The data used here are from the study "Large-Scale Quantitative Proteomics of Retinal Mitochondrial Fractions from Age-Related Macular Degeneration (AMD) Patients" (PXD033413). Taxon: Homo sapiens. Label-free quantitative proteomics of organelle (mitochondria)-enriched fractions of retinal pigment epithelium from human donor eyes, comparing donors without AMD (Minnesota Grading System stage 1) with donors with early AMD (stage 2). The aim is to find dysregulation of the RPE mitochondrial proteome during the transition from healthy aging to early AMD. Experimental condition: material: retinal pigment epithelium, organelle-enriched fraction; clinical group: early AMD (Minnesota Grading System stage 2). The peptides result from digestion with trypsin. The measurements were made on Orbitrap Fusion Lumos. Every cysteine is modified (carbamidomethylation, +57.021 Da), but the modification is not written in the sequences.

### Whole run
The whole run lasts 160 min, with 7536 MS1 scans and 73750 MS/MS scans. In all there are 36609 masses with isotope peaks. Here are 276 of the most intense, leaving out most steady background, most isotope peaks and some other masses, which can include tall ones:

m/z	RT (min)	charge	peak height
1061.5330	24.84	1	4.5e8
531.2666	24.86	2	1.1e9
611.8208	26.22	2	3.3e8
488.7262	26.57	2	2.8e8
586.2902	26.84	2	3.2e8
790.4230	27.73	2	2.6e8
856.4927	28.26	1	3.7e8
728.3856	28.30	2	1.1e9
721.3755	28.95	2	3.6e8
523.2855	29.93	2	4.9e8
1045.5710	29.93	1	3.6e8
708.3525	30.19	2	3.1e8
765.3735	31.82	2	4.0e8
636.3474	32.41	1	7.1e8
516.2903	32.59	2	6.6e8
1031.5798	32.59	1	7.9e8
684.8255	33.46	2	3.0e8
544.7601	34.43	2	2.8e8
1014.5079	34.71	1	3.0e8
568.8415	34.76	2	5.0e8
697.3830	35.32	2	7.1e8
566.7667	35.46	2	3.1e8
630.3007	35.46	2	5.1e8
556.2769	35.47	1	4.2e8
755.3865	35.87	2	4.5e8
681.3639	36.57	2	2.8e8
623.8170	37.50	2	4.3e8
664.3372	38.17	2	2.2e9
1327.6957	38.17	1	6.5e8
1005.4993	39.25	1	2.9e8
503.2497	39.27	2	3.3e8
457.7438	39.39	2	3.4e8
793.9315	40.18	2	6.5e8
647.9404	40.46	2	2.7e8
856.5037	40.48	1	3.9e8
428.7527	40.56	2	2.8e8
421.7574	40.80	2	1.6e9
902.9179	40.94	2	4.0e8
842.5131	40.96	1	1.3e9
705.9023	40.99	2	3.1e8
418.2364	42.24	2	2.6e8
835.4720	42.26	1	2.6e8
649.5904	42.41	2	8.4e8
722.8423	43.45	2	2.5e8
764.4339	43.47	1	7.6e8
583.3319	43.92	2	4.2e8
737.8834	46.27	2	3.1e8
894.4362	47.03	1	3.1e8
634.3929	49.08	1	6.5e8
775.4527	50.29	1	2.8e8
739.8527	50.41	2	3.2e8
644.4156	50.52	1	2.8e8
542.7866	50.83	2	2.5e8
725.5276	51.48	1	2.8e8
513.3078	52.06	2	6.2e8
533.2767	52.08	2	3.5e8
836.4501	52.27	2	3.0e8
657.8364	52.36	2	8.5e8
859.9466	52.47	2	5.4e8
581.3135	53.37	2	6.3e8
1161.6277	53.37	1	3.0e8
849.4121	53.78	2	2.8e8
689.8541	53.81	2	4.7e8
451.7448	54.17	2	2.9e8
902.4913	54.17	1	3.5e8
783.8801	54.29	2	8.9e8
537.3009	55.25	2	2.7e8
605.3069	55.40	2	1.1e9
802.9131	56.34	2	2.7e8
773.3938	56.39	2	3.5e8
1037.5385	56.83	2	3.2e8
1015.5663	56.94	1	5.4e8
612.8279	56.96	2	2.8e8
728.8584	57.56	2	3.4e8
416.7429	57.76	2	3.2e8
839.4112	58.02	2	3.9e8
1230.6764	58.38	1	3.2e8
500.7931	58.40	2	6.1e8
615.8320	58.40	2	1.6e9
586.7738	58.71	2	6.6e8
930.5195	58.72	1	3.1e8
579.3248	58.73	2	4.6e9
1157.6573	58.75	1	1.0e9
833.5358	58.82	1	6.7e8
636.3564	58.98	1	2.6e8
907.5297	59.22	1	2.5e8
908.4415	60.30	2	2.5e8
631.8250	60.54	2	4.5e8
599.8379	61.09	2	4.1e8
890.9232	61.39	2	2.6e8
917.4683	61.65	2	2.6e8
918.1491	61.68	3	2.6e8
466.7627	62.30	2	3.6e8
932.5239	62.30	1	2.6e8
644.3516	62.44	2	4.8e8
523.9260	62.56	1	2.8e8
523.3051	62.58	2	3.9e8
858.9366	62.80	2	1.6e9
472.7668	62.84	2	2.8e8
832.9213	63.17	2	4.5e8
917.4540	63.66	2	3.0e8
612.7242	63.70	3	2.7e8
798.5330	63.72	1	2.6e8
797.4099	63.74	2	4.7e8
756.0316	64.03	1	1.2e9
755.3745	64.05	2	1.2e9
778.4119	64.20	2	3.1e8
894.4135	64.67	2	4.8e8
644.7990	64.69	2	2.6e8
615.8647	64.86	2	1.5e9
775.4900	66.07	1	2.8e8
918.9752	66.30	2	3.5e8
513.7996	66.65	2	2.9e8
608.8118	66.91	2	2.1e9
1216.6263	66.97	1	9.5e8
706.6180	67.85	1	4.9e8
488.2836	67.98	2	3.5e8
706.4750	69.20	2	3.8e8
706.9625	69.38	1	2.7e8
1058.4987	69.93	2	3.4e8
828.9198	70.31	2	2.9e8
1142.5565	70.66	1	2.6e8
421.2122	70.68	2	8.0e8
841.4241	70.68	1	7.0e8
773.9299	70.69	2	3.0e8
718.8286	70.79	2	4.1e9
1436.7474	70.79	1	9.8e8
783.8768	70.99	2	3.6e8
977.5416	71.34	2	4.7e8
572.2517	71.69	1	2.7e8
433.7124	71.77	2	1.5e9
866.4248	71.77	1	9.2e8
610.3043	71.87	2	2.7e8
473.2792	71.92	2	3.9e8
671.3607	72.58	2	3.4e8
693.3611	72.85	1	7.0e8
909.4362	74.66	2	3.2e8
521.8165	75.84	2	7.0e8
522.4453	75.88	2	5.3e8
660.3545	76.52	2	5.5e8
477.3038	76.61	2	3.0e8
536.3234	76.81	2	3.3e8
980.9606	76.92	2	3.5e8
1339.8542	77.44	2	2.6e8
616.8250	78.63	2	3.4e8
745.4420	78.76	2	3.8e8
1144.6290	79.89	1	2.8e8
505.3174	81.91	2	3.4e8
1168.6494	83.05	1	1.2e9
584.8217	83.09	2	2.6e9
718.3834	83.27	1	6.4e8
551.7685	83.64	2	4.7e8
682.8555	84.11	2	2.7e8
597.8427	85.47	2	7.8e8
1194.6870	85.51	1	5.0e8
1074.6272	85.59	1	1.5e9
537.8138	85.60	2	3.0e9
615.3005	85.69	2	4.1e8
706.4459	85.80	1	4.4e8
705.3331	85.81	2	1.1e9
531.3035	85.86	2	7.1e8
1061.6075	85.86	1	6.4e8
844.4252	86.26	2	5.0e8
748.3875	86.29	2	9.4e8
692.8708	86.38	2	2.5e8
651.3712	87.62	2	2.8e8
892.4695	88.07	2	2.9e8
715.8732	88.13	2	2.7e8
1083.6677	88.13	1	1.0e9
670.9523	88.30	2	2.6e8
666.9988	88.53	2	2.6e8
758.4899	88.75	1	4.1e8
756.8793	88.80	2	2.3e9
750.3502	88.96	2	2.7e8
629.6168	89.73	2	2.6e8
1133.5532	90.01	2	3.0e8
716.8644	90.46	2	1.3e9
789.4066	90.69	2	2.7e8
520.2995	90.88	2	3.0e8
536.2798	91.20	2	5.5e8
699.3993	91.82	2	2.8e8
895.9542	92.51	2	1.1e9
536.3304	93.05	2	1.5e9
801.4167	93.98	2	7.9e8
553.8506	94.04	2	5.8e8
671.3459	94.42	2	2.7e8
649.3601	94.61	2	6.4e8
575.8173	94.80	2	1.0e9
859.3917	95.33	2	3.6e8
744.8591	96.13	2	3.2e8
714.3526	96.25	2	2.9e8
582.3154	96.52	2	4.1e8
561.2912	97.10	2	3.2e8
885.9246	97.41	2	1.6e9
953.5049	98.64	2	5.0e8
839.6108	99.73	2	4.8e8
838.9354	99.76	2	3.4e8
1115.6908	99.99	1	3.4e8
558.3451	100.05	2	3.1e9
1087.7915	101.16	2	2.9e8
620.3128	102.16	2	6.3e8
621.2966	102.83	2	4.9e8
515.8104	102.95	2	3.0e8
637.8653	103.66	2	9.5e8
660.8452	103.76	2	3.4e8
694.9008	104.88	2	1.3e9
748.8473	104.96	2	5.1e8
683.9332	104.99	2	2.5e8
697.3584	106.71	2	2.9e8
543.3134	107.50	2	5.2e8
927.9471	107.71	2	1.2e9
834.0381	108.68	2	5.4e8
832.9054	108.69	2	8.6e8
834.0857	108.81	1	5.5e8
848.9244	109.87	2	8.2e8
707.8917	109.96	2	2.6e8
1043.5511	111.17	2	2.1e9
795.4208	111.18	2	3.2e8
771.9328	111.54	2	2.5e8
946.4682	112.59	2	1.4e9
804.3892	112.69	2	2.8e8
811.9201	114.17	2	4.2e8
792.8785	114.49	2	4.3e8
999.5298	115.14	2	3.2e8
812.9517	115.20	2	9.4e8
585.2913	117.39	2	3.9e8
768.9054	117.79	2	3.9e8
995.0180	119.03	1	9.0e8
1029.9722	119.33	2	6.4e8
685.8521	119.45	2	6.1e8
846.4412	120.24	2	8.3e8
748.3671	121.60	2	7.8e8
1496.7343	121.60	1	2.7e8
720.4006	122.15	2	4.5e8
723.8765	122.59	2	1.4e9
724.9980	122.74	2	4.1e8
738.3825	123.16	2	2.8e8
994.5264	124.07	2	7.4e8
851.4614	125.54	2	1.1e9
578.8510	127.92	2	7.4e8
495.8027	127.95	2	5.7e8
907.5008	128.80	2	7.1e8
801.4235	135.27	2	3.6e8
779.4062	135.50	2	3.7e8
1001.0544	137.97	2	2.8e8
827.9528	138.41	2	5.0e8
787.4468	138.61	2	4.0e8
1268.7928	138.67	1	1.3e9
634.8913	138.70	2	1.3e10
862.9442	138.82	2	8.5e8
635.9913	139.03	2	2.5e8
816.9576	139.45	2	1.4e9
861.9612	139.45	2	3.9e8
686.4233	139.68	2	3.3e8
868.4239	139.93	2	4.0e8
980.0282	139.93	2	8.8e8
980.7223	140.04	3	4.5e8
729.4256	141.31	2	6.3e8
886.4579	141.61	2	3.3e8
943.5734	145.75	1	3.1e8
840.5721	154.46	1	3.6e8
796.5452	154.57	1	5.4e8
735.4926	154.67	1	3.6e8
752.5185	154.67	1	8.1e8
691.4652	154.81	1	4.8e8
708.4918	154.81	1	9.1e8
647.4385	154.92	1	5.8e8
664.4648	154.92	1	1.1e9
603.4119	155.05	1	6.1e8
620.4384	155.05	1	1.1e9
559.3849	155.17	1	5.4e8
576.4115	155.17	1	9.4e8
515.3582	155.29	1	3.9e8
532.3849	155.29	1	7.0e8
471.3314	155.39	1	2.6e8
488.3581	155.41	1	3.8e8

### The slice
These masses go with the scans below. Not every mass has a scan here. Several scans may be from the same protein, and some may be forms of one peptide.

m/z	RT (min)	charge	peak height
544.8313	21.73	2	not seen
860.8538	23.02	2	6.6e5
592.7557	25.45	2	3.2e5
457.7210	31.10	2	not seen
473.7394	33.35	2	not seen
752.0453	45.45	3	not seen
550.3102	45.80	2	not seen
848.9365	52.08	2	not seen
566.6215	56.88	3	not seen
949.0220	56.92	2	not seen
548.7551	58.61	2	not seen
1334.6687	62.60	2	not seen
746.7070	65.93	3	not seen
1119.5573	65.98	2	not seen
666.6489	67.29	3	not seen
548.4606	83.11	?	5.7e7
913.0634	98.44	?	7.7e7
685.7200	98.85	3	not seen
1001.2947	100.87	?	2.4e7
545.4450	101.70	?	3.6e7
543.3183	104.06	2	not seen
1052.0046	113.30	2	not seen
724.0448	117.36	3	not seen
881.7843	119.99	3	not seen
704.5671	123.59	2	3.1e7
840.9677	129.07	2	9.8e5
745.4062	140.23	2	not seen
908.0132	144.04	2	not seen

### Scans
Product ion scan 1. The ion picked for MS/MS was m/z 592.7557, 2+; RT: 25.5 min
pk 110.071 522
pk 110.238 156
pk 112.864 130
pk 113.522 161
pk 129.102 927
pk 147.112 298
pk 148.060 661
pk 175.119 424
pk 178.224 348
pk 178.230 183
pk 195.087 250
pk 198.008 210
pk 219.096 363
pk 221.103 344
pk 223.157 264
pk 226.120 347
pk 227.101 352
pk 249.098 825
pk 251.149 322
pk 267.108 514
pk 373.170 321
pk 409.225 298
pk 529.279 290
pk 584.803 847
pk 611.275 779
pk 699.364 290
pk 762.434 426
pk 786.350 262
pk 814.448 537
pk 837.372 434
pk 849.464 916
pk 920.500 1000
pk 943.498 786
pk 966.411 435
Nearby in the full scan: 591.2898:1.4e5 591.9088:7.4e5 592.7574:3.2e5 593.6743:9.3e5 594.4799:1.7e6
Explained peaks: 148.060 -> y1 +E, 219.096 -> y2 +A, 195.087 -> b2 +GH, 611.275 -> b6, 837.372 -> b8 +PE, 966.411 -> b9 +E, 110.071 -> Imm-H
Best match: GHLTDSPEEAE [99%]
Protein: Testis development-related protein (TDRP, Q86YL5)

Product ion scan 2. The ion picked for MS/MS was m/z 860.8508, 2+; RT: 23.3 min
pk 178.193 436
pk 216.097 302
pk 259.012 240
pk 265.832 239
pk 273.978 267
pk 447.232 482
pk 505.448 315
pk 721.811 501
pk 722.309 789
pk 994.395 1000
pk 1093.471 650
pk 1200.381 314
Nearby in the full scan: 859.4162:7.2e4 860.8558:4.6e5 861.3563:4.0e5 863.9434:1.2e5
Explained peaks: 447.232 -> y4, 994.395 -> y9, 1093.471 -> y10 +V, 721.811 -> y13(2+) +PDH, 216.097 -> internal-NT, 722.309 -> y13(2+) 13C
Best match: YDPDHVCNASDNTGR [90%]
Protein: Protein adenylyltransferase SelO, mitochondrial (SELENOO, Q9BVL4)

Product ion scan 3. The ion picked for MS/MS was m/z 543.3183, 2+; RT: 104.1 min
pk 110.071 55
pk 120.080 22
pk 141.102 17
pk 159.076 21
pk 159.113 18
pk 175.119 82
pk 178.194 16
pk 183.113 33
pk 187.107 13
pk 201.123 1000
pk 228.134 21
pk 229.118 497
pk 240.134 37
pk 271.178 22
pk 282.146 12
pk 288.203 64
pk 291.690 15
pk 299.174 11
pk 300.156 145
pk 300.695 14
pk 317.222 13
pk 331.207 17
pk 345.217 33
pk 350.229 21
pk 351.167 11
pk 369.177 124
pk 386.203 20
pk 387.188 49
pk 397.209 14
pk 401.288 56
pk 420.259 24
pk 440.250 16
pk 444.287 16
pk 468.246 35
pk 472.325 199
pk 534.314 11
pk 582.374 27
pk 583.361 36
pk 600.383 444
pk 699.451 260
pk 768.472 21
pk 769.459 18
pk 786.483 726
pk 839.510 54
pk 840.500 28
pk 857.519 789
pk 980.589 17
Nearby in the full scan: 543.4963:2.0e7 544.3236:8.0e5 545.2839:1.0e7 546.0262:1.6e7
Explained peaks: 175.119 -> y1 +R, 288.203 -> y2 +L, 401.288 -> y3 +L, 472.325 -> y4 +A, 600.383 -> y5 +Q, 300.695 -> y5(2+), 699.451 -> y6 +V, 350.229 -> y6(2+), 786.483 -> y7 +S, 857.519 -> y8 +A, 229.118 -> b2 +DL, 300.156 -> b3 +A, 387.188 -> b4 +S, 271.178 -> y2-NH3, 583.361 -> y5-NH3, 768.472 -> y7-H2O, 769.459 -> y7-NH3, 839.510 -> y8-H2O, 840.500 -> y8-NH3, 420.259 -> y8-H2O(2+), 282.146 -> b3-H2O, 369.177 -> b4-H2O, 468.246 -> b5-H2O, 201.123 -> a2, 534.314 -> parent-H2O(2+), 159.076 -> internal-AS, 159.113 -> internal-SV-CO, 187.107 -> internal-SV, 228.134 -> internal-VQ, 299.174 -> internal-VQA, 386.203 -> internal-ASVQ
Best match: DLASVQALLR [99%]
Protein: Spectrin alpha chain, non-erythrocytic 1 (SPTAN1, Q13813)

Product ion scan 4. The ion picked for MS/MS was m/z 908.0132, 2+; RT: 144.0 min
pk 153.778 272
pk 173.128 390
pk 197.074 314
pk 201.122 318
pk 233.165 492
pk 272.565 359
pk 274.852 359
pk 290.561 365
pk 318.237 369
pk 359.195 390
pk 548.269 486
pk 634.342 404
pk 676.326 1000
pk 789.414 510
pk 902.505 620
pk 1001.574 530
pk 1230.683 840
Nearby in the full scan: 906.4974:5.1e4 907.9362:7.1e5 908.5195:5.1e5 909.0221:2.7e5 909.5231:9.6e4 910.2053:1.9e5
Explained peaks: 548.269 -> y5, 676.326 -> y7 +GA, 789.414 -> y8 +L, 902.505 -> y9 +L, 1001.574 -> y10 +V, 1230.683 -> y12 +TQ, 201.122 -> b2 +SI, 359.195 -> b4 +AS, 173.128 -> a2
Best match: SIASLLTQVLLGAGENTK [90%]
Protein: Plasma protease C1 inhibitor (SERPING1, P05155)

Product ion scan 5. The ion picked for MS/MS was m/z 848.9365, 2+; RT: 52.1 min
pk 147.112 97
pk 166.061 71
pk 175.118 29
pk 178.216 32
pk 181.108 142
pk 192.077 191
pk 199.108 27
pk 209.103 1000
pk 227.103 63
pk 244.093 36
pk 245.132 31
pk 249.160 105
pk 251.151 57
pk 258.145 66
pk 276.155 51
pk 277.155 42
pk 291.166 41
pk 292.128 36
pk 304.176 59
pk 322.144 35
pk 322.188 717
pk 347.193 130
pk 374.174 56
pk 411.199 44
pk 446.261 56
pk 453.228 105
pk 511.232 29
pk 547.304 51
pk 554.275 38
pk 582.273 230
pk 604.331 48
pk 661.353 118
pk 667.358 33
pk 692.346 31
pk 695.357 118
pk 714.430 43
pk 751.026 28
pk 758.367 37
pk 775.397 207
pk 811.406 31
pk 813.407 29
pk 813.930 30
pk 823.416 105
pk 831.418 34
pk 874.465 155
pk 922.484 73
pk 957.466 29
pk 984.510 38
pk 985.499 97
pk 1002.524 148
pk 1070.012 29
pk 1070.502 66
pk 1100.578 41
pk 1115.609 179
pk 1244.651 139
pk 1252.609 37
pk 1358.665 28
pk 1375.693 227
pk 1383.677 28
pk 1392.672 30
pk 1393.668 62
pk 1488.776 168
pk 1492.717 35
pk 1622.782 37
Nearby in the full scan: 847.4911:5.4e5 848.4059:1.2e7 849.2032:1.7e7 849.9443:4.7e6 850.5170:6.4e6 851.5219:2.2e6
Explained peaks: 147.112 -> y1 +K, 276.155 -> y2 +E, 347.193 -> y3 +A, 446.261 -> y4 +V, 604.331 -> y6 +GT, 661.353 -> y7 +G, 775.397 -> y8 +N, 874.465 -> y9 +V, 1002.524 -> y10 +Q, 1115.609 -> y11 +I, 1244.651 -> y12 +E, 1375.693 -> y13 +M, 1488.776 -> y14 +L, 209.103 -> b2 +AH, 322.188 -> b3 +L, 453.228 -> b4 +M, 582.273 -> b5 +E, 695.357 -> b6 +I, 823.416 -> b7 +Q, 922.484 -> b8 +V, 258.145 -> y2-H2O, 758.367 -> y8-NH3, 984.510 -> y10-H2O, 985.499 -> y10-NH3, 1358.665 -> y13-NH3, 304.176 -> b3-H2O, 181.108 -> a2, 554.275 -> a5, 667.358 -> a6, 245.132 -> internal-LM, 251.151 -> internal-HL, 374.174 -> internal-LME, 511.232 -> internal-HLME
Best match: AHLMEIQVNGGTVAEK [99%]
Protein: Large ribosomal subunit protein uL3 (RPL3, P39023)

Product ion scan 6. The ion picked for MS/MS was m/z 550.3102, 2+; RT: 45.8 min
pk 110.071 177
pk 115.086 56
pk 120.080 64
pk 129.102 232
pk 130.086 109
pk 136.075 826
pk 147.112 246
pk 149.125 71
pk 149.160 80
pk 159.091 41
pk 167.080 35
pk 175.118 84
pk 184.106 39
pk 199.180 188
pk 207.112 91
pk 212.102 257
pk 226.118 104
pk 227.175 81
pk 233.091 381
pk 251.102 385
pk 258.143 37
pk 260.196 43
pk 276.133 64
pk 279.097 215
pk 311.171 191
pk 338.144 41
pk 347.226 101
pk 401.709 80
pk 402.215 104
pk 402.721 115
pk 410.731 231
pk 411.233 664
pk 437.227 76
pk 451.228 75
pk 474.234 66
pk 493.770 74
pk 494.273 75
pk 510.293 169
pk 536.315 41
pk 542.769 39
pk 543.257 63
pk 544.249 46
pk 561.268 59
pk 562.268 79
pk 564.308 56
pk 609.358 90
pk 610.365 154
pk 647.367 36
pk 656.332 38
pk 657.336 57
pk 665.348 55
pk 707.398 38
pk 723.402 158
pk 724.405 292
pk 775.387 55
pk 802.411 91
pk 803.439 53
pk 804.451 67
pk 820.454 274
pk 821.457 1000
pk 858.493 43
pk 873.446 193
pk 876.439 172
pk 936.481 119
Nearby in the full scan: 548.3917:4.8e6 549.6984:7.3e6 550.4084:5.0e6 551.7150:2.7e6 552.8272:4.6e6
Explained peaks: 147.112 -> y1 +K, 536.315 -> y4 +IFE, 665.348 -> y5 +E, 802.411 -> y6 +H, 401.709 -> y6(2+), 873.446 -> y7 +A, 437.227 -> y7(2+), 493.770 -> y8(2+) +L, 227.175 -> b2 +LL, 564.308 -> b5 +AHE, 129.102 -> y1-H2O, 130.086 -> y1-NH3, 258.143 -> y2-H2O, 199.180 -> a2, 110.071 -> Imm-H, 120.080 -> Imm-F, 494.273 -> y8(2+) 13C
Best match: LLAHEIFEK [99%]
Protein: ATP-dependent RNA helicase SUPV3L1, mitochondrial (SUPV3L1, Q8IYB8)
Likely also present: YDPNVYSIK [z=2] - 260.196 -> y2, 279.097 -> b2, 347.226 -> y3, 510.293 -> y4, 609.358 -> y5, 723.402 -> y6, 820.454 -> y7

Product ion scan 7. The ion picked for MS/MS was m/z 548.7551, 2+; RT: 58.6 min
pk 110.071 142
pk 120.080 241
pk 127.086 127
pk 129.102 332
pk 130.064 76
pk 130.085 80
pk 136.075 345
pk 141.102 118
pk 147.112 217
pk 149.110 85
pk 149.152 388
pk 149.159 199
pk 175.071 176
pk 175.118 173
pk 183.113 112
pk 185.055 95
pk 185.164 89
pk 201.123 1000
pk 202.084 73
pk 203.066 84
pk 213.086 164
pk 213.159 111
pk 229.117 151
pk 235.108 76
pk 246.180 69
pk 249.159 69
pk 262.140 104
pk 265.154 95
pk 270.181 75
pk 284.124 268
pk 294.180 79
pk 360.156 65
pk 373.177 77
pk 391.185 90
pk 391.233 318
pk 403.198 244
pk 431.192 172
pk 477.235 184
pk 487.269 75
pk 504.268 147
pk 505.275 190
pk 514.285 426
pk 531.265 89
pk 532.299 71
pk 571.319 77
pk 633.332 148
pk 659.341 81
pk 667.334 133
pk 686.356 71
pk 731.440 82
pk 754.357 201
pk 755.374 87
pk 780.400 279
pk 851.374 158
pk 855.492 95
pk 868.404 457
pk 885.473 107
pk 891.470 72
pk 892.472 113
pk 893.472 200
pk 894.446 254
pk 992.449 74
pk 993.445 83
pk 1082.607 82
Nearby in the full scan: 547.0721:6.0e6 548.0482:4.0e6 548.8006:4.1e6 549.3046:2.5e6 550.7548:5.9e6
Explained peaks: 147.112 -> y1 +K, 294.180 -> y2 +F, 391.233 -> y3 +P, 505.275 -> y4 +N, 633.332 -> y5 +Q, 780.400 -> y6 +F, 894.446 -> y7 +N, 203.066 -> b2 +DS, 129.102 -> y1-H2O, 130.085 -> y1-NH3, 185.055 -> b2-H2O, 175.071 -> a2, 120.080 -> Imm-F
Best match: DSNFQNPFK [99%]
Protein: Coiled-coil domain-containing protein 134 (CCDC134, Q9H6E4)

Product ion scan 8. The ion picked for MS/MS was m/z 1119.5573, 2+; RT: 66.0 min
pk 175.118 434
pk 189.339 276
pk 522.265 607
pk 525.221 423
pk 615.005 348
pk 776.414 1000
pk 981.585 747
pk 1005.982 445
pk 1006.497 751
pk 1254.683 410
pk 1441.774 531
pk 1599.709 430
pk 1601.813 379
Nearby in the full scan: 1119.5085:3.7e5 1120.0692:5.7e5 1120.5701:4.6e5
Explained peaks: 175.118 -> y1 +R, 981.585 -> y9, 1254.683 -> y12 +ASD, 1005.982 -> y18(2+), 525.221 -> b4
Best match: VQHCICSVASDHSVGLLSLR [90%]
Protein: WD repeat-containing protein 7 (WDR7, Q9Y4E6)

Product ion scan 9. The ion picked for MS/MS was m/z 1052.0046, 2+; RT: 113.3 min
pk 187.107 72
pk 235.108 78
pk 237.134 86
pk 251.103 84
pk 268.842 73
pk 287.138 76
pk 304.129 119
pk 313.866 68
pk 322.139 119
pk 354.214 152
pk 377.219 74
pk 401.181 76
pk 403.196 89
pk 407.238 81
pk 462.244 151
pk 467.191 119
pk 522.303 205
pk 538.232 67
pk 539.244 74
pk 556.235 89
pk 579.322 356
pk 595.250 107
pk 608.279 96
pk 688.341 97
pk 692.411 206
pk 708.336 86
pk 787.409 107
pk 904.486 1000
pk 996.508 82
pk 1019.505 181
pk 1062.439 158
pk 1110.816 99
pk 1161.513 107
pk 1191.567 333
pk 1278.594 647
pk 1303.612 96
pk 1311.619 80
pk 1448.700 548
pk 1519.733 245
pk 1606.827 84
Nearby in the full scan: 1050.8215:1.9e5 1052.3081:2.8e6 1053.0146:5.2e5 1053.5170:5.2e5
Explained peaks: 354.214 -> y3 +HVV, 522.303 -> y5 +PA, 579.322 -> y6 +G, 692.411 -> y7 +L, 904.486 -> y9 +PD, 1019.505 -> y10 +D, 1191.567 -> y12 +GD, 1278.594 -> y13 +S, 1448.700 -> y15 +GL, 1519.733 -> y16 +A, 187.107 -> b2 +VS, 407.238 -> y4-H2O, 403.196 -> b4-H2O, 235.108 -> internal-SF, 237.134 -> internal-HV, 251.103 -> internal-SY, 304.129 -> internal-SFS-H2O, 322.139 -> internal-SFS
Best match: VSFSYAGLSGDDPDLGPAHVV [99%]
Protein: Transmembrane protein 43 (TMEM43, Q9BTV4)

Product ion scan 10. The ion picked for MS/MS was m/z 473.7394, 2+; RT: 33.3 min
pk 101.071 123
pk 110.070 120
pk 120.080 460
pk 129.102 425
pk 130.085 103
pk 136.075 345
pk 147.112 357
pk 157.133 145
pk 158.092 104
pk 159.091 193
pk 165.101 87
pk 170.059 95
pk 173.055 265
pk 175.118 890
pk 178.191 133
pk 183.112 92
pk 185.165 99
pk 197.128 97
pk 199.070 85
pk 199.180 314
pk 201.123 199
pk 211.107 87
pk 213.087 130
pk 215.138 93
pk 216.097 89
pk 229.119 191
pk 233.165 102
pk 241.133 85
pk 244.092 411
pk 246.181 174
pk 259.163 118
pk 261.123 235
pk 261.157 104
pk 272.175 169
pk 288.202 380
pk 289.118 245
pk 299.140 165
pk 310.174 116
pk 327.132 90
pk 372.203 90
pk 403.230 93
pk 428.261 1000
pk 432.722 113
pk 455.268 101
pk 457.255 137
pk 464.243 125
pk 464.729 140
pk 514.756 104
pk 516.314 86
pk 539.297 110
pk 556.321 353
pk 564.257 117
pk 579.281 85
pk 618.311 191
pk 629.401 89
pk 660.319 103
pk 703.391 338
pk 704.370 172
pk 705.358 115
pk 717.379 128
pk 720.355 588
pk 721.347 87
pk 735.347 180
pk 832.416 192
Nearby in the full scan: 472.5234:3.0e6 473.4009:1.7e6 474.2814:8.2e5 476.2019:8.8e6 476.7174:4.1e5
Explained peaks: 175.118 -> y1 +R, 428.261 -> y4 +PVG, 556.321 -> y5 +Q, 703.391 -> y6 +F, 173.055 -> b2 +DG, 244.092 -> b3 +A, 158.092 -> y1-NH3, 539.297 -> y5-NH3, 216.097 -> a3, 464.729 -> parent-H2O(2+), 101.071 -> Imm-Q, 120.080 -> Imm-F
Best match: DGAFQPVGR [99%]
Protein: Chondroadherin-like protein (CHADL, Q6NUI6)

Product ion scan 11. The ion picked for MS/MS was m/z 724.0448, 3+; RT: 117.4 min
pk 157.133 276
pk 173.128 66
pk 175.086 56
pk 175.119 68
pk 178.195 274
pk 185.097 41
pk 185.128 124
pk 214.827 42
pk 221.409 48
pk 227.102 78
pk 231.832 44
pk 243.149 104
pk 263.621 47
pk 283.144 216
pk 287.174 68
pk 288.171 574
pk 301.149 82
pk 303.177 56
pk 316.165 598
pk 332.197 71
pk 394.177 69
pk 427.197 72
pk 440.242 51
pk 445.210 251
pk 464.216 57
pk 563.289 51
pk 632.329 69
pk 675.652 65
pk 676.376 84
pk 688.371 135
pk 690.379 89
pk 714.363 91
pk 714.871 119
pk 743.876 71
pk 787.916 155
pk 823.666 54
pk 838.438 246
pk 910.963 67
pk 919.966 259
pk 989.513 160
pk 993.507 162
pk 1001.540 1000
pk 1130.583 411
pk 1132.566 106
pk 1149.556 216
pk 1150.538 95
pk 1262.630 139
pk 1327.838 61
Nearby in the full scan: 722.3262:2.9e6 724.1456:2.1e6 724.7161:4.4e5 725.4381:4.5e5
Explained peaks: 175.119 -> y1 +R, 303.177 -> y2 +Q, 440.242 -> y3 +H, 690.379 -> y5 +HL, 1149.556 -> y9, 1262.630 -> y10 +I, 688.371 -> y11(2+) +I, 787.916 -> y13(2+) +AQ, 838.438 -> y14(2+) +T, 919.966 -> y15(2+) +Y, 993.507 -> y16(2+) +F, 185.128 -> b2 +AL, 332.197 -> b3 +F, 743.876 -> y12-NH3(2+), 910.963 -> y15-H2O(2+), 157.133 -> a2, 301.149 -> internal-TAQ, 464.216 -> internal-YTAQ
Best match: ALFYTAQIICGLEHLHQR [99%]
Protein: Rhodopsin kinase GRK1 (GRK1, Q15835)

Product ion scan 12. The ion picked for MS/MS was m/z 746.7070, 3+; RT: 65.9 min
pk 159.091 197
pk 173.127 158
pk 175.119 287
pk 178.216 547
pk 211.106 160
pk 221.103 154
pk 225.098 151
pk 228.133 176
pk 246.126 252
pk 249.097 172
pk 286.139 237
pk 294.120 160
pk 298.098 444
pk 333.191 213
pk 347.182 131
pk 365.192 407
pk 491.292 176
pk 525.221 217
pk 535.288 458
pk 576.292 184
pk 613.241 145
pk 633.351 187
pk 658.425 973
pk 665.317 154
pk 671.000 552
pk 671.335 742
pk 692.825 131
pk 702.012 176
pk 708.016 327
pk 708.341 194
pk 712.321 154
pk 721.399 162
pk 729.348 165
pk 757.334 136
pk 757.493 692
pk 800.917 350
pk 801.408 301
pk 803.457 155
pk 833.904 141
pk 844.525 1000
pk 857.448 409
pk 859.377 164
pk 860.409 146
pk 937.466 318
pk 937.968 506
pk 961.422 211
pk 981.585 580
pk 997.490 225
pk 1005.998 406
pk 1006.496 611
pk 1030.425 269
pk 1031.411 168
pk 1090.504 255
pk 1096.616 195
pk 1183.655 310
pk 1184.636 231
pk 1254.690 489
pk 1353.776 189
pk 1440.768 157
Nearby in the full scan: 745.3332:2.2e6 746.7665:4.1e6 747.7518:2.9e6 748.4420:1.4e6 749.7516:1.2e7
Same neutral mass as scan 8, in a different charge state and at about the same time. Recurring here: scan 8's b4, y1, y9, y12 and y18(2+).
Explained peaks: 175.119 -> y1 +R, 658.425 -> y6, 757.493 -> y7 +V, 844.525 -> y8 +S, 981.585 -> y9 +H, 491.292 -> y9(2+), 1096.616 -> y10 +D, 1183.655 -> y11 +S, 1254.690 -> y12 +A, 1440.768 -> y14 +SV, 800.917 -> y15(2+) +C, 857.448 -> y16(2+) +I, 937.466 -> y17(2+) +C, 1005.998 -> y18(2+) +H, 671.000 -> y18(3+), 228.133 -> b2 +VQ, 365.192 -> b3 +H, 525.221 -> b4 +C, 997.490 -> y18-NH3(2+), 211.106 -> b2-NH3, 347.182 -> b3-H2O, 225.098 -> internal-HS, 298.098 -> internal-HC, 671.335 -> y18(3+) 13C, 937.968 -> y17(2+) 13C, 1006.496 -> y18(2+) 13C
Best match: VQHCICSVASDHSVGLLSLR [99%]
Protein: WD repeat-containing protein 7 (WDR7, Q9Y4E6)

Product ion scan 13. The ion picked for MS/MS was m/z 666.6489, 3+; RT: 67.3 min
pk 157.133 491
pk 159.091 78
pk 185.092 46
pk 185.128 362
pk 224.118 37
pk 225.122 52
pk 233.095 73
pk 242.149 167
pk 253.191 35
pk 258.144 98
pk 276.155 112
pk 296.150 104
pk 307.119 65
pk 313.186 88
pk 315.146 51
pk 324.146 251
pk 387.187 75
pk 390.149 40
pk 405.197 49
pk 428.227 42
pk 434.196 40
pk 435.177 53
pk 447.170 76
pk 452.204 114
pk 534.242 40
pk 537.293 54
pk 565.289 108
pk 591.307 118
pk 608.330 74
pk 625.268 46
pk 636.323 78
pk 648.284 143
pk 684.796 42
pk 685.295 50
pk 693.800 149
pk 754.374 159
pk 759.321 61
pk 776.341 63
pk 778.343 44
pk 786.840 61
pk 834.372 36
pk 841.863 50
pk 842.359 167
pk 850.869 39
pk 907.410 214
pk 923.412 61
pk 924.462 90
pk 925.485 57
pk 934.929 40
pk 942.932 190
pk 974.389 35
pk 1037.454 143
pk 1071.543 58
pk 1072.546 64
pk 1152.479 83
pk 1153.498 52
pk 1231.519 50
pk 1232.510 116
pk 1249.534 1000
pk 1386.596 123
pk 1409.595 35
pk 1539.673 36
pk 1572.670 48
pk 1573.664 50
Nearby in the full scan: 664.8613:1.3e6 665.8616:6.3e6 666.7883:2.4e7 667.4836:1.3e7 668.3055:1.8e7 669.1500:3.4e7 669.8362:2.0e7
Explained peaks: 276.155 -> y2 +EK, 405.197 -> y3 +E, 534.242 -> y4 +E, 648.284 -> y5 +N, 776.341 -> y6 +Q, 923.412 -> y7 +F, 1037.454 -> y8 +N, 1152.479 -> y9 +D, 1249.534 -> y10 +P, 625.268 -> y10(2+), 1386.596 -> y11 +H, 693.800 -> y11(2+), 1572.670 -> y12 +W, 786.840 -> y12(2+), 850.869 -> y13(2+) +Q, 907.410 -> y14(2+) +L, 942.932 -> y15(2+) +A, 185.128 -> b2 +LA, 258.144 -> y2-H2O, 387.187 -> y3-H2O, 759.321 -> y6-NH3, 1231.519 -> y10-H2O, 1232.510 -> y10-NH3, 684.796 -> y11-H2O(2+), 841.863 -> y13-H2O(2+), 842.359 -> y13-NH3(2+), 157.133 -> a2, 242.149 -> internal-LQ, 296.150 -> internal-WH-CO, 313.186 -> internal-ALQ, 315.146 -> internal-QW, 324.146 -> internal-WH, 428.227 -> internal-LQW, 452.204 -> internal-QWH, 565.289 -> internal-LQWH, 159.091 -> Imm-W, 685.295 -> y11-H2O(2+) 13C, 1573.664 -> y12 13C
Best match: LALQWHPDNFQNEEEK [99%]
Protein: DnaJ homolog subfamily C member 3 (DNAJC3, Q13217)

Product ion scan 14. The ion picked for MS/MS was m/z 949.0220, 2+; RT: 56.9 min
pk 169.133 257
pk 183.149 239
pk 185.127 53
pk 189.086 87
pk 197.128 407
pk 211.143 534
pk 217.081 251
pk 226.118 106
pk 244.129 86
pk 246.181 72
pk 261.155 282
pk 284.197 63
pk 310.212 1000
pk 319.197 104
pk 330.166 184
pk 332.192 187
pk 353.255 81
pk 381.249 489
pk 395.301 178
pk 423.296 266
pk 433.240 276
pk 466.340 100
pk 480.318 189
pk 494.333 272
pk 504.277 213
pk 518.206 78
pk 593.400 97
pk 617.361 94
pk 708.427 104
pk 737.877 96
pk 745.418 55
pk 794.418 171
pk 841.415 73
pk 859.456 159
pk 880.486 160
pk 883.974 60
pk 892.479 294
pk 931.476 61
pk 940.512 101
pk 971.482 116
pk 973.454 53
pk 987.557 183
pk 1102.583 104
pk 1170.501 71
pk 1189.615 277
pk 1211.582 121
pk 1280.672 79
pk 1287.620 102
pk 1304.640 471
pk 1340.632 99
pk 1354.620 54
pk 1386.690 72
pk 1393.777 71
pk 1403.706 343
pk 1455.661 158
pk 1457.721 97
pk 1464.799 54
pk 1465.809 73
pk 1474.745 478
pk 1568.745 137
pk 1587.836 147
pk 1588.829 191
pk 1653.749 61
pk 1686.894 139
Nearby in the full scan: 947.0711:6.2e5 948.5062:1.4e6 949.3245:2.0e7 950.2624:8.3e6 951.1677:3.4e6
Explained peaks: 261.155 -> y2 +NK, 332.192 -> y3 +A, 433.240 -> y4 +T, 504.277 -> y5 +A, 617.361 -> y6 +L, 745.418 -> y7 +Q, 859.456 -> y8 +N, 987.557 -> y9 +K, 1102.583 -> y10 +D, 1189.615 -> y11 +S, 1304.640 -> y12 +D, 1403.706 -> y13 +V, 1474.745 -> y14 +A, 737.877 -> y14(2+), 1587.836 -> y15 +I, 794.418 -> y15(2+), 1686.894 -> y16 +V, 892.479 -> y17(2+) +P, 211.143 -> b2 +IP, 310.212 -> b3 +V, 423.296 -> b4 +I, 494.333 -> b5 +A, 593.400 -> b6 +V, 708.427 -> b7 +D, 1280.672 -> b12, 1393.777 -> b13 +L, 1464.799 -> b14 +A, 244.129 -> y2-NH3, 1287.620 -> y12-NH3, 1386.690 -> y13-NH3, 1457.721 -> y14-NH3, 883.974 -> y17-NH3(2+), 183.149 -> a2, 395.301 -> a4, 466.340 -> a5, 940.512 -> parent-NH3(2+), 169.133 -> internal-PV-CO, 185.127 -> internal-IA, 197.128 -> internal-PV, 284.197 -> internal-VIA, 381.249 -> internal-PVIA, 480.318 -> internal-PVIAV, 1465.809 -> b14 13C, 1588.829 -> y15 13C
Best match: IPVIAVDSDKNQLATANK [99%]
Protein: Peroxisomal bifunctional enzyme (EHHADH, Q08426)
Likely also present: SEILDESEDYRDTVVK [z=2] - 217.081 -> b2, 246.181 -> y2, 330.166 -> b3, 880.486 -> y7, 1211.582 -> y10, 1340.632 -> y11, 1455.661 -> y12, 1568.745 -> y13

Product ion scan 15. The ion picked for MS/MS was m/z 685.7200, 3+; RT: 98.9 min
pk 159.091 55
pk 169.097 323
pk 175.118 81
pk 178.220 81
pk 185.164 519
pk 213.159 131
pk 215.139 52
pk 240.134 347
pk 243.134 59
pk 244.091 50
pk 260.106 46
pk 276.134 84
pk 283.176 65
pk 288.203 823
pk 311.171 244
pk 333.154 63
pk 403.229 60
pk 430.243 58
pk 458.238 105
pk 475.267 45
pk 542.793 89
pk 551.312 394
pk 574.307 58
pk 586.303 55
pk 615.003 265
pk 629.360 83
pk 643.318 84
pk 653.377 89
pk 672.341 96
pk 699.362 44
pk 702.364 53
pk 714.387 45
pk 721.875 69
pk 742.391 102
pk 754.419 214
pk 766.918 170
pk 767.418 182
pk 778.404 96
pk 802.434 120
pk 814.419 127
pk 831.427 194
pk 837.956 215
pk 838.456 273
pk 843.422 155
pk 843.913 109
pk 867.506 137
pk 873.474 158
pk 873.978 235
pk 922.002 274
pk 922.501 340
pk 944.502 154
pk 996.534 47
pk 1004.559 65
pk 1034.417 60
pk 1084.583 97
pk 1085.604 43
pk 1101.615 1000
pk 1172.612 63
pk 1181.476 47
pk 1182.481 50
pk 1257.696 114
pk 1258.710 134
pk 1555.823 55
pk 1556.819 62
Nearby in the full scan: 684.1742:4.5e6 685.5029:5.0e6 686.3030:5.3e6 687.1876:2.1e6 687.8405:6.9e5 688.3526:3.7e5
Explained peaks: 175.118 -> y1 +R, 288.203 -> y2 +L, 403.229 -> y3 +D, 653.377 -> y5 +HL, 754.419 -> y6 +T, 867.506 -> y7 +L, 1004.559 -> y8 +H, 1101.615 -> y9 +P, 551.312 -> y9(2+), 1257.696 -> y11 +GV, 629.360 -> y11(2+), 766.918 -> y13(2+) +FQ, 802.434 -> y14(2+) +A, 837.956 -> y15(2+) +A, 873.474 -> y16(2+) +A, 922.002 -> y17(2+) +P, 615.003 -> y17(3+), 213.159 -> b2 +VI, 1084.583 -> y9-NH3, 542.793 -> y9-NH3(2+), 185.164 -> a2, 169.097 -> internal-PA, 215.139 -> internal-LT, 240.134 -> internal-PAA, 276.134 -> internal-FQ, 311.171 -> internal-PAAA, 333.154 -> internal-FQG, 458.238 -> internal-PAAAF, 767.418 -> y13(2+) 13C, 838.456 -> y15(2+) 13C, 873.978 -> y16(2+) 13C, 922.501 -> y17(2+) 13C, 1258.710 -> y11 13C
Best match: VIPAAAFQGVPHLTHLDLR [99%]
Protein: Chondroadherin-like protein (CHADL, Q6NUI6)

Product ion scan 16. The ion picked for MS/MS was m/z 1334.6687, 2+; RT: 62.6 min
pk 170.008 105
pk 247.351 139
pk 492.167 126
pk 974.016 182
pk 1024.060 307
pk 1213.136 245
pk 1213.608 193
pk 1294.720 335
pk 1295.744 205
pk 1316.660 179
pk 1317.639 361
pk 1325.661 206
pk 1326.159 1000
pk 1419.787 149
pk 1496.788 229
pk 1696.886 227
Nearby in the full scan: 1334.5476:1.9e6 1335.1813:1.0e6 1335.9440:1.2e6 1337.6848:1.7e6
Explained peaks: 1294.720 -> y11, 1496.788 -> y13 +SD, 1696.886 -> y15 +SL, 974.016 -> y17(2+) +HL, 1213.136 -> y21(2+), 1325.661 -> parent-H2O(2+), 1326.159 -> parent-NH3(2+)
Best match: QDTYDVHLSLSDHGNKEQLTVIR [60%]
Protein: Cadherin-3 (CDH3, P22223), if the peptide is right

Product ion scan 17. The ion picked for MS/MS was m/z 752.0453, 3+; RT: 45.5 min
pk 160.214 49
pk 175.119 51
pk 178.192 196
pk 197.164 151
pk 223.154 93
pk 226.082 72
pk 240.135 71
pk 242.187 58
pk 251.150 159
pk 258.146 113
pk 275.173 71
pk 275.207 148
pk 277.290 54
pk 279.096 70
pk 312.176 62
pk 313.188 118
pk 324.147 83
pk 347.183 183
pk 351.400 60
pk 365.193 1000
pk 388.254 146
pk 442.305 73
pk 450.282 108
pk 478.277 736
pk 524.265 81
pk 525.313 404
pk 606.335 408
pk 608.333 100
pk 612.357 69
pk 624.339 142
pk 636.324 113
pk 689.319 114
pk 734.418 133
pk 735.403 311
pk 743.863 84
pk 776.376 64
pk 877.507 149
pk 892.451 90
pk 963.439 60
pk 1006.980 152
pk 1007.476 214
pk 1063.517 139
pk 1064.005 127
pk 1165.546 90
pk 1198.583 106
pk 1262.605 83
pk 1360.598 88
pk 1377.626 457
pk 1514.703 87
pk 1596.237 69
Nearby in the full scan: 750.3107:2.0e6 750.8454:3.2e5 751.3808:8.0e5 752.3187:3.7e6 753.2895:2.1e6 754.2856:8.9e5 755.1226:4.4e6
Explained peaks: 275.207 -> y2 +KK, 776.376 -> y6, 1165.546 -> y9 +NFQ, 1377.626 -> y11 +PD, 689.319 -> y11(2+), 1514.703 -> y12 +H, 1006.980 -> y16(2+), 1063.517 -> y17(2+) +L, 242.187 -> b2 +KL, 877.507 -> b7, 258.146 -> y4-H2O(2+), 1360.598 -> y11-NH3, 313.188 -> internal-ALQ, 1007.476 -> y16(2+) 13C
Best match: KLALQWHPDNFQNEEEKK [90%]
Protein: DnaJ homolog subfamily C member 3 (DNAJC3, Q13217)

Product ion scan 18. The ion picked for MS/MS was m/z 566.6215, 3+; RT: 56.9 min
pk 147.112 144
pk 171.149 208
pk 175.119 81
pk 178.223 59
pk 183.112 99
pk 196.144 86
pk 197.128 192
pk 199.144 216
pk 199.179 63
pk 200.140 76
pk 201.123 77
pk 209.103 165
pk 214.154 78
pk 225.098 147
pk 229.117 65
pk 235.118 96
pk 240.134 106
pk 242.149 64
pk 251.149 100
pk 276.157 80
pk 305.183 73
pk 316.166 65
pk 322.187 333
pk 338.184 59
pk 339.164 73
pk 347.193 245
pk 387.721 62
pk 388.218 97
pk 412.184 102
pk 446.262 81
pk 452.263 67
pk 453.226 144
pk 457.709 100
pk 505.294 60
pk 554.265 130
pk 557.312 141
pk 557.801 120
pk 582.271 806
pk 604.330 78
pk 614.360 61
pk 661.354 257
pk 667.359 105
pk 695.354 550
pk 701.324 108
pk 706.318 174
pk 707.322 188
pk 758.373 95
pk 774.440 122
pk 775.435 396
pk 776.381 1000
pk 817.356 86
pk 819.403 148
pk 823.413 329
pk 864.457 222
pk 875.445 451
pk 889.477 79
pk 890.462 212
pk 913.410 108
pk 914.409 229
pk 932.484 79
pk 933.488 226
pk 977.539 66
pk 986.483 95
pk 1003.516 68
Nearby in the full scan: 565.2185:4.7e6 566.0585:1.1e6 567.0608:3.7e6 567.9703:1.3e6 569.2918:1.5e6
Relative to scan 5, the neutral mass is about 0.98 Da heavier. Recurring here: scan 5's b6, b7, y1, y2, y3, y4, y6 and y7. Moved by the same mass: that scan's y8 to 776.381, y9 to 875.445, y10 to 1003.516.
Explained peaks: 147.112 -> y1 +K, 276.157 -> y2 +E, 347.193 -> y3 +A, 446.262 -> y4 +V, 604.330 -> y6 +GT, 661.354 -> y7 +G, 776.381 -> y8 +N(deam), 875.445 -> y9 +V, 1003.516 -> y10 +Q, 209.103 -> b2 +AH, 322.187 -> b3 +L, 453.226 -> b4 +M, 582.271 -> b5 +E, 695.354 -> b6 +I, 823.413 -> b7 +Q, 758.373 -> y8-H2O, 986.483 -> y10-NH3, 667.359 -> a6, 183.112 -> internal-TV-H2O, 201.123 -> internal-TV, 214.154 -> internal-IQ-CO, 242.149 -> internal-IQ, 251.149 -> internal-HL
Best match: AHLMEIQVN(deam)GGTVAEK [99%]
Protein: Large ribosomal subunit protein uL3 (RPL3, P39023)

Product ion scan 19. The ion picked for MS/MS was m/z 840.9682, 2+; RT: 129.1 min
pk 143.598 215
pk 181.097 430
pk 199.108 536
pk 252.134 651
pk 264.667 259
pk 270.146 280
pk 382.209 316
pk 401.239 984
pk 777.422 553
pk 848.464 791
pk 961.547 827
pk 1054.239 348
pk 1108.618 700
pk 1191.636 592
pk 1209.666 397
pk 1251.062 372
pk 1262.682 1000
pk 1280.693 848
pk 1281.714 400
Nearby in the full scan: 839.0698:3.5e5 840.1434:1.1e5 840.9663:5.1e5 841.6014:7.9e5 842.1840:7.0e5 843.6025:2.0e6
Explained peaks: 401.239 -> y4, 777.422 -> b8, 848.464 -> b9 +A, 961.547 -> b10 +L, 1108.618 -> b11 +F, 1209.666 -> b12 +T, 1280.693 -> b13 +A, 1191.636 -> b12-H2O, 1262.682 -> b13-H2O, 181.097 -> internal-PT-H2O, 199.108 -> internal-PT, 252.134 -> internal-TAP-H2O, 270.146 -> internal-TAP
Best match: VLAEHGVAALFTAPTAI [90%]
Protein: Acyl-CoA synthetase short-chain family member 3, mitochondrial (ACSS3, Q9H6R3)

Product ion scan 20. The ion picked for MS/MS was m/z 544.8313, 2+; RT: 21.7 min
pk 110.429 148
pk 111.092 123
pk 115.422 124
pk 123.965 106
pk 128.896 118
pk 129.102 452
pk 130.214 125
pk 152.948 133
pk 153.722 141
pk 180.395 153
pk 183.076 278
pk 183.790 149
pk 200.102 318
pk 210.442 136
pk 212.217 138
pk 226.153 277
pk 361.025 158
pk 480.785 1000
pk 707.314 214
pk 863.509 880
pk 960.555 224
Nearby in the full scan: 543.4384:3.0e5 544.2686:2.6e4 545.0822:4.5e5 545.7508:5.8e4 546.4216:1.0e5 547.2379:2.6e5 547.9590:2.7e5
Explained peaks: 863.509 -> y8, 960.555 -> y9 +P, 480.785 -> y9(2+), 226.153 -> b2 +KP
Best match: KPRKVSVFGA [60%] or KPPPRPTAPK [15%]
The fragments do not clearly separate these candidates.
Protein: Isoform 3 of Interleukin-7 receptor subunit alpha (IL7R, P16871-2), if the peptide is right

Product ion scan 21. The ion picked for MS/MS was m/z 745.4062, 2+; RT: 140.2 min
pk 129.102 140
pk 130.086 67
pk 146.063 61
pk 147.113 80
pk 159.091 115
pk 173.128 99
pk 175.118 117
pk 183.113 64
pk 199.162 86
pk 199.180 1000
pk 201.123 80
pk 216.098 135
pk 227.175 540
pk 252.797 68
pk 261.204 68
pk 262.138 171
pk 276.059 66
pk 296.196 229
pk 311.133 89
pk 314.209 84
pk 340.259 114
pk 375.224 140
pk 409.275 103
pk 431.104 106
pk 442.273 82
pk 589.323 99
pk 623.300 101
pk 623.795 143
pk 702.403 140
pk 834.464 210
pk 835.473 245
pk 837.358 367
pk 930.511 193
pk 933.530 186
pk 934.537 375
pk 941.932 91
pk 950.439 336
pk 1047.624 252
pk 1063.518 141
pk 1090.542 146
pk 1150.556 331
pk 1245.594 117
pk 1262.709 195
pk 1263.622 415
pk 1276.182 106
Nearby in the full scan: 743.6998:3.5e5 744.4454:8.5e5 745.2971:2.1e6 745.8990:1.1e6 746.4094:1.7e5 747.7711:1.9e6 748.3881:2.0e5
Explained peaks: 147.113 -> y1 +K, 262.138 -> y2 +D, 837.358 -> y7, 950.439 -> y8 +L, 1063.518 -> y9 +I, 1150.556 -> y10 +S, 1263.622 -> y11 +L, 227.175 -> b2 +LL, 340.259 -> b3 +L, 129.102 -> y1-H2O, 130.086 -> y1-NH3, 409.275 -> b4-H2O, 199.180 -> a2, 173.128 -> internal-LS-CO, 183.113 -> internal-LS-H2O, 201.123 -> internal-LS, 296.196 -> internal-LLS-H2O, 314.209 -> internal-LLS, 159.091 -> Imm-W
Best match: LLLSILGMNSWDK [99%]
Protein: Ral GTPase-activating protein subunit alpha-1 (RALGAPA1, Q6GYQ0)

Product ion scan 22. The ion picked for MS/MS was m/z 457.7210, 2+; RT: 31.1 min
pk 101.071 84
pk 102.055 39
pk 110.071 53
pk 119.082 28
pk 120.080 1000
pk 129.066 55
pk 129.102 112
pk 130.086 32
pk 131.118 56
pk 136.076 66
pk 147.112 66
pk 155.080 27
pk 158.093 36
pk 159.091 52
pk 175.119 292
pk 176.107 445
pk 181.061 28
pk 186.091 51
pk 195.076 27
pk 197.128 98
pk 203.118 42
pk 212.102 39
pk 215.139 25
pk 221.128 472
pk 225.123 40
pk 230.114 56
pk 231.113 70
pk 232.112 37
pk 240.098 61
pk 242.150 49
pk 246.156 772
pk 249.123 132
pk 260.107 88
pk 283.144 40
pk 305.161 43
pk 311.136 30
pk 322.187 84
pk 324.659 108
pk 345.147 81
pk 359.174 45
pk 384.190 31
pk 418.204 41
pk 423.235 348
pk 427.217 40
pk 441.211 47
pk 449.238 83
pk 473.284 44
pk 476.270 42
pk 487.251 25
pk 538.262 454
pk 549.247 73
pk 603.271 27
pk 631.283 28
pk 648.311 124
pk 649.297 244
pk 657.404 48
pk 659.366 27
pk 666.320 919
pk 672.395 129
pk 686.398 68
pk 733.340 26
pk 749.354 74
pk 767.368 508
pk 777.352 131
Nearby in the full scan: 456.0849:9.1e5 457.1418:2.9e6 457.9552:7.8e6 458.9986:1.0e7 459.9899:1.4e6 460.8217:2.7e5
Explained peaks: 175.119 -> y1 +R, 322.187 -> y2 +F, 423.235 -> y3 +T, 538.262 -> y4 +D, 666.320 -> y5 +Q, 767.368 -> y6 +T, 384.190 -> y6(2+), 249.123 -> b2 +FT, 158.093 -> y1-NH3, 305.161 -> y2-NH3, 648.311 -> y5-H2O, 649.297 -> y5-NH3, 324.659 -> y5-H2O(2+), 749.354 -> y6-H2O, 231.113 -> b2-H2O, 359.174 -> b3-H2O, 221.128 -> a2, 212.102 -> internal-TQ-H2O, 230.114 -> internal-TQ, 101.071 -> Imm-Q, 120.080 -> Imm-F
Best match: FTQDTFR [99%]
Protein: Cadherin-3 (CDH3, P22223)

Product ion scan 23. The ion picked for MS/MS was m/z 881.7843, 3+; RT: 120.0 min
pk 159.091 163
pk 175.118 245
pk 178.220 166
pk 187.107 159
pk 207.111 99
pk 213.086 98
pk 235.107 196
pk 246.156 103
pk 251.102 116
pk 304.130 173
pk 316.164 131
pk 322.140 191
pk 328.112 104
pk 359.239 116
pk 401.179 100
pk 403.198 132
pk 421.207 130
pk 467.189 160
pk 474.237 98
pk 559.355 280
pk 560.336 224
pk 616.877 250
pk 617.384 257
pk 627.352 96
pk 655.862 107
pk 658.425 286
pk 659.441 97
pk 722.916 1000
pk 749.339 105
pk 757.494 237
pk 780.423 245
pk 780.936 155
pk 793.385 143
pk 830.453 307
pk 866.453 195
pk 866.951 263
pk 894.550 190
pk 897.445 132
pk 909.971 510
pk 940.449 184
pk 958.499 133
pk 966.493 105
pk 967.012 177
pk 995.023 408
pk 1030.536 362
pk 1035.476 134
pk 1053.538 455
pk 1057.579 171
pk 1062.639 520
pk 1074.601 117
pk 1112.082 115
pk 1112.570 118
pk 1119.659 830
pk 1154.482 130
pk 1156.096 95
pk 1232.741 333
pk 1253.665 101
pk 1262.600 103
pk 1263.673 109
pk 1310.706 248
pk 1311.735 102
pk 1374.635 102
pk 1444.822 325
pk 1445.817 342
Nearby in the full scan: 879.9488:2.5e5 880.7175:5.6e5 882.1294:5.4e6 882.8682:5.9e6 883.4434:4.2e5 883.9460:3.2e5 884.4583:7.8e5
Relative to scan 9, the neutral mass is about 540.34 Da heavier. Recurring here: that scan's b2. Shifted by that mass: scan 9's y3 to 894.550 (y8 here), y5 to 1062.639 (y10 here), y6 to 1119.659 (y11 here), y7 to 1232.741 (y12 here), y9 to 1444.822 (y14 here).
Explained peaks: 175.118 -> y1 +R, 246.156 -> y2 +A, 359.239 -> y3 +I, 559.355 -> y5 +TV, 658.425 -> y6 +V, 757.494 -> y7 +V, 894.550 -> y8 +H, 1062.639 -> y10 +PA, 1119.659 -> y11 +G, 560.336 -> y11(2+), 1232.741 -> y12 +L, 616.877 -> y12(2+), 1444.822 -> y14 +PD, 722.916 -> y14(2+), 780.423 -> y15(2+) +D, 866.453 -> y17(2+) +GD, 909.971 -> y18(2+) +S, 995.023 -> y20(2+) +GL, 1030.536 -> y21(2+) +A, 1112.082 -> y22(2+) +Y, 187.107 -> b2 +VS, 421.207 -> b4 +FS, 316.164 -> b3-H2O, 403.198 -> b4-H2O, 207.111 -> internal-SF-CO, 213.086 -> internal-DP, 235.107 -> internal-SF, 251.102 -> internal-SY, 304.130 -> internal-SFS-H2O, 322.140 -> internal-SFS, 328.112 -> internal-DDP, 617.384 -> y12(2+) 13C, 866.951 -> y17(2+) 13C, 1445.817 -> y14 13C
Best match: VSFSYAGLSGDDPDLGPAHVVTVIAR [99%]
Protein: Transmembrane protein 43 (TMEM43, Q9BTV4)

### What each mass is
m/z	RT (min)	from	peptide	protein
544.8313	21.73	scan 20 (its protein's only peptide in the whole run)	KPRKVSVFGA (uncertain)	IL7R, if the peptide is right (rests on one peptide)
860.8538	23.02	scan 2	YDPDHVCNASDNTGR	SELENOO
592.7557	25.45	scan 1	GHLTDSPEEAE	TDRP
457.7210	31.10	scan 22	FTQDTFR	CDH3
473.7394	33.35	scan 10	DGAFQPVGR	CHADL
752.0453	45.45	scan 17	KLALQWHPDNFQNEEEKK	DNAJC3
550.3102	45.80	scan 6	LLAHEIFEK	SUPV3L1
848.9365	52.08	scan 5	AHLMEIQVNGGTVAEK	RPL3
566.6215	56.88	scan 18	AHLMEIQVN(deam)GGTVAEK	RPL3
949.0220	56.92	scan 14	IPVIAVDSDKNQLATANK	EHHADH
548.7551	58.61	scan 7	DSNFQNPFK	CCDC134
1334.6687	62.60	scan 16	QDTYDVHLSLSDHGNKEQLTVIR (uncertain)	CDH3, if the peptide is right
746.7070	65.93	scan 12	VQHCICSVASDHSVGLLSLR	WDR7
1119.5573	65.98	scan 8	VQHCICSVASDHSVGLLSLR	WDR7
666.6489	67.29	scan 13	LALQWHPDNFQNEEEK	DNAJC3
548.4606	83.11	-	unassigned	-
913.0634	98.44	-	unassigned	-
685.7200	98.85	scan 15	VIPAAAFQGVPHLTHLDLR	CHADL
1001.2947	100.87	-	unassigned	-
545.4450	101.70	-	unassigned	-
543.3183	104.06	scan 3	DLASVQALLR	SPTAN1
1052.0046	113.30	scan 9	VSFSYAGLSGDDPDLGPAHVV	TMEM43
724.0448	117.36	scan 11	ALFYTAQIICGLEHLHQR	GRK1
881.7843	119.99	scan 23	VSFSYAGLSGDDPDLGPAHVVTVIAR	TMEM43
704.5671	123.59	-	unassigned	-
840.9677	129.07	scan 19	VLAEHGVAALFTAPTAI	ACSS3
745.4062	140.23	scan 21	LLLSILGMNSWDK	RALGAPA1
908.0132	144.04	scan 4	SIASLLTQVLLGAGENTK	SERPING1

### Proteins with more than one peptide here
- Scans 9 and 23: 2 peptides of Transmembrane protein 43 (TMEM43, Q9BTV4). These scans cover residues 241-266 of its 400 residues.
- Scans 10 and 15: 2 peptides of Chondroadherin-like protein (CHADL, Q6NUI6). These scans cover residues 76-94 and 610-618 of its 762 residues.
- Scans 13 and 17: 2 peptides of DnaJ homolog subfamily C member 3 (DNAJC3, Q13217). These scans cover residues 416-433 of its 504 residues.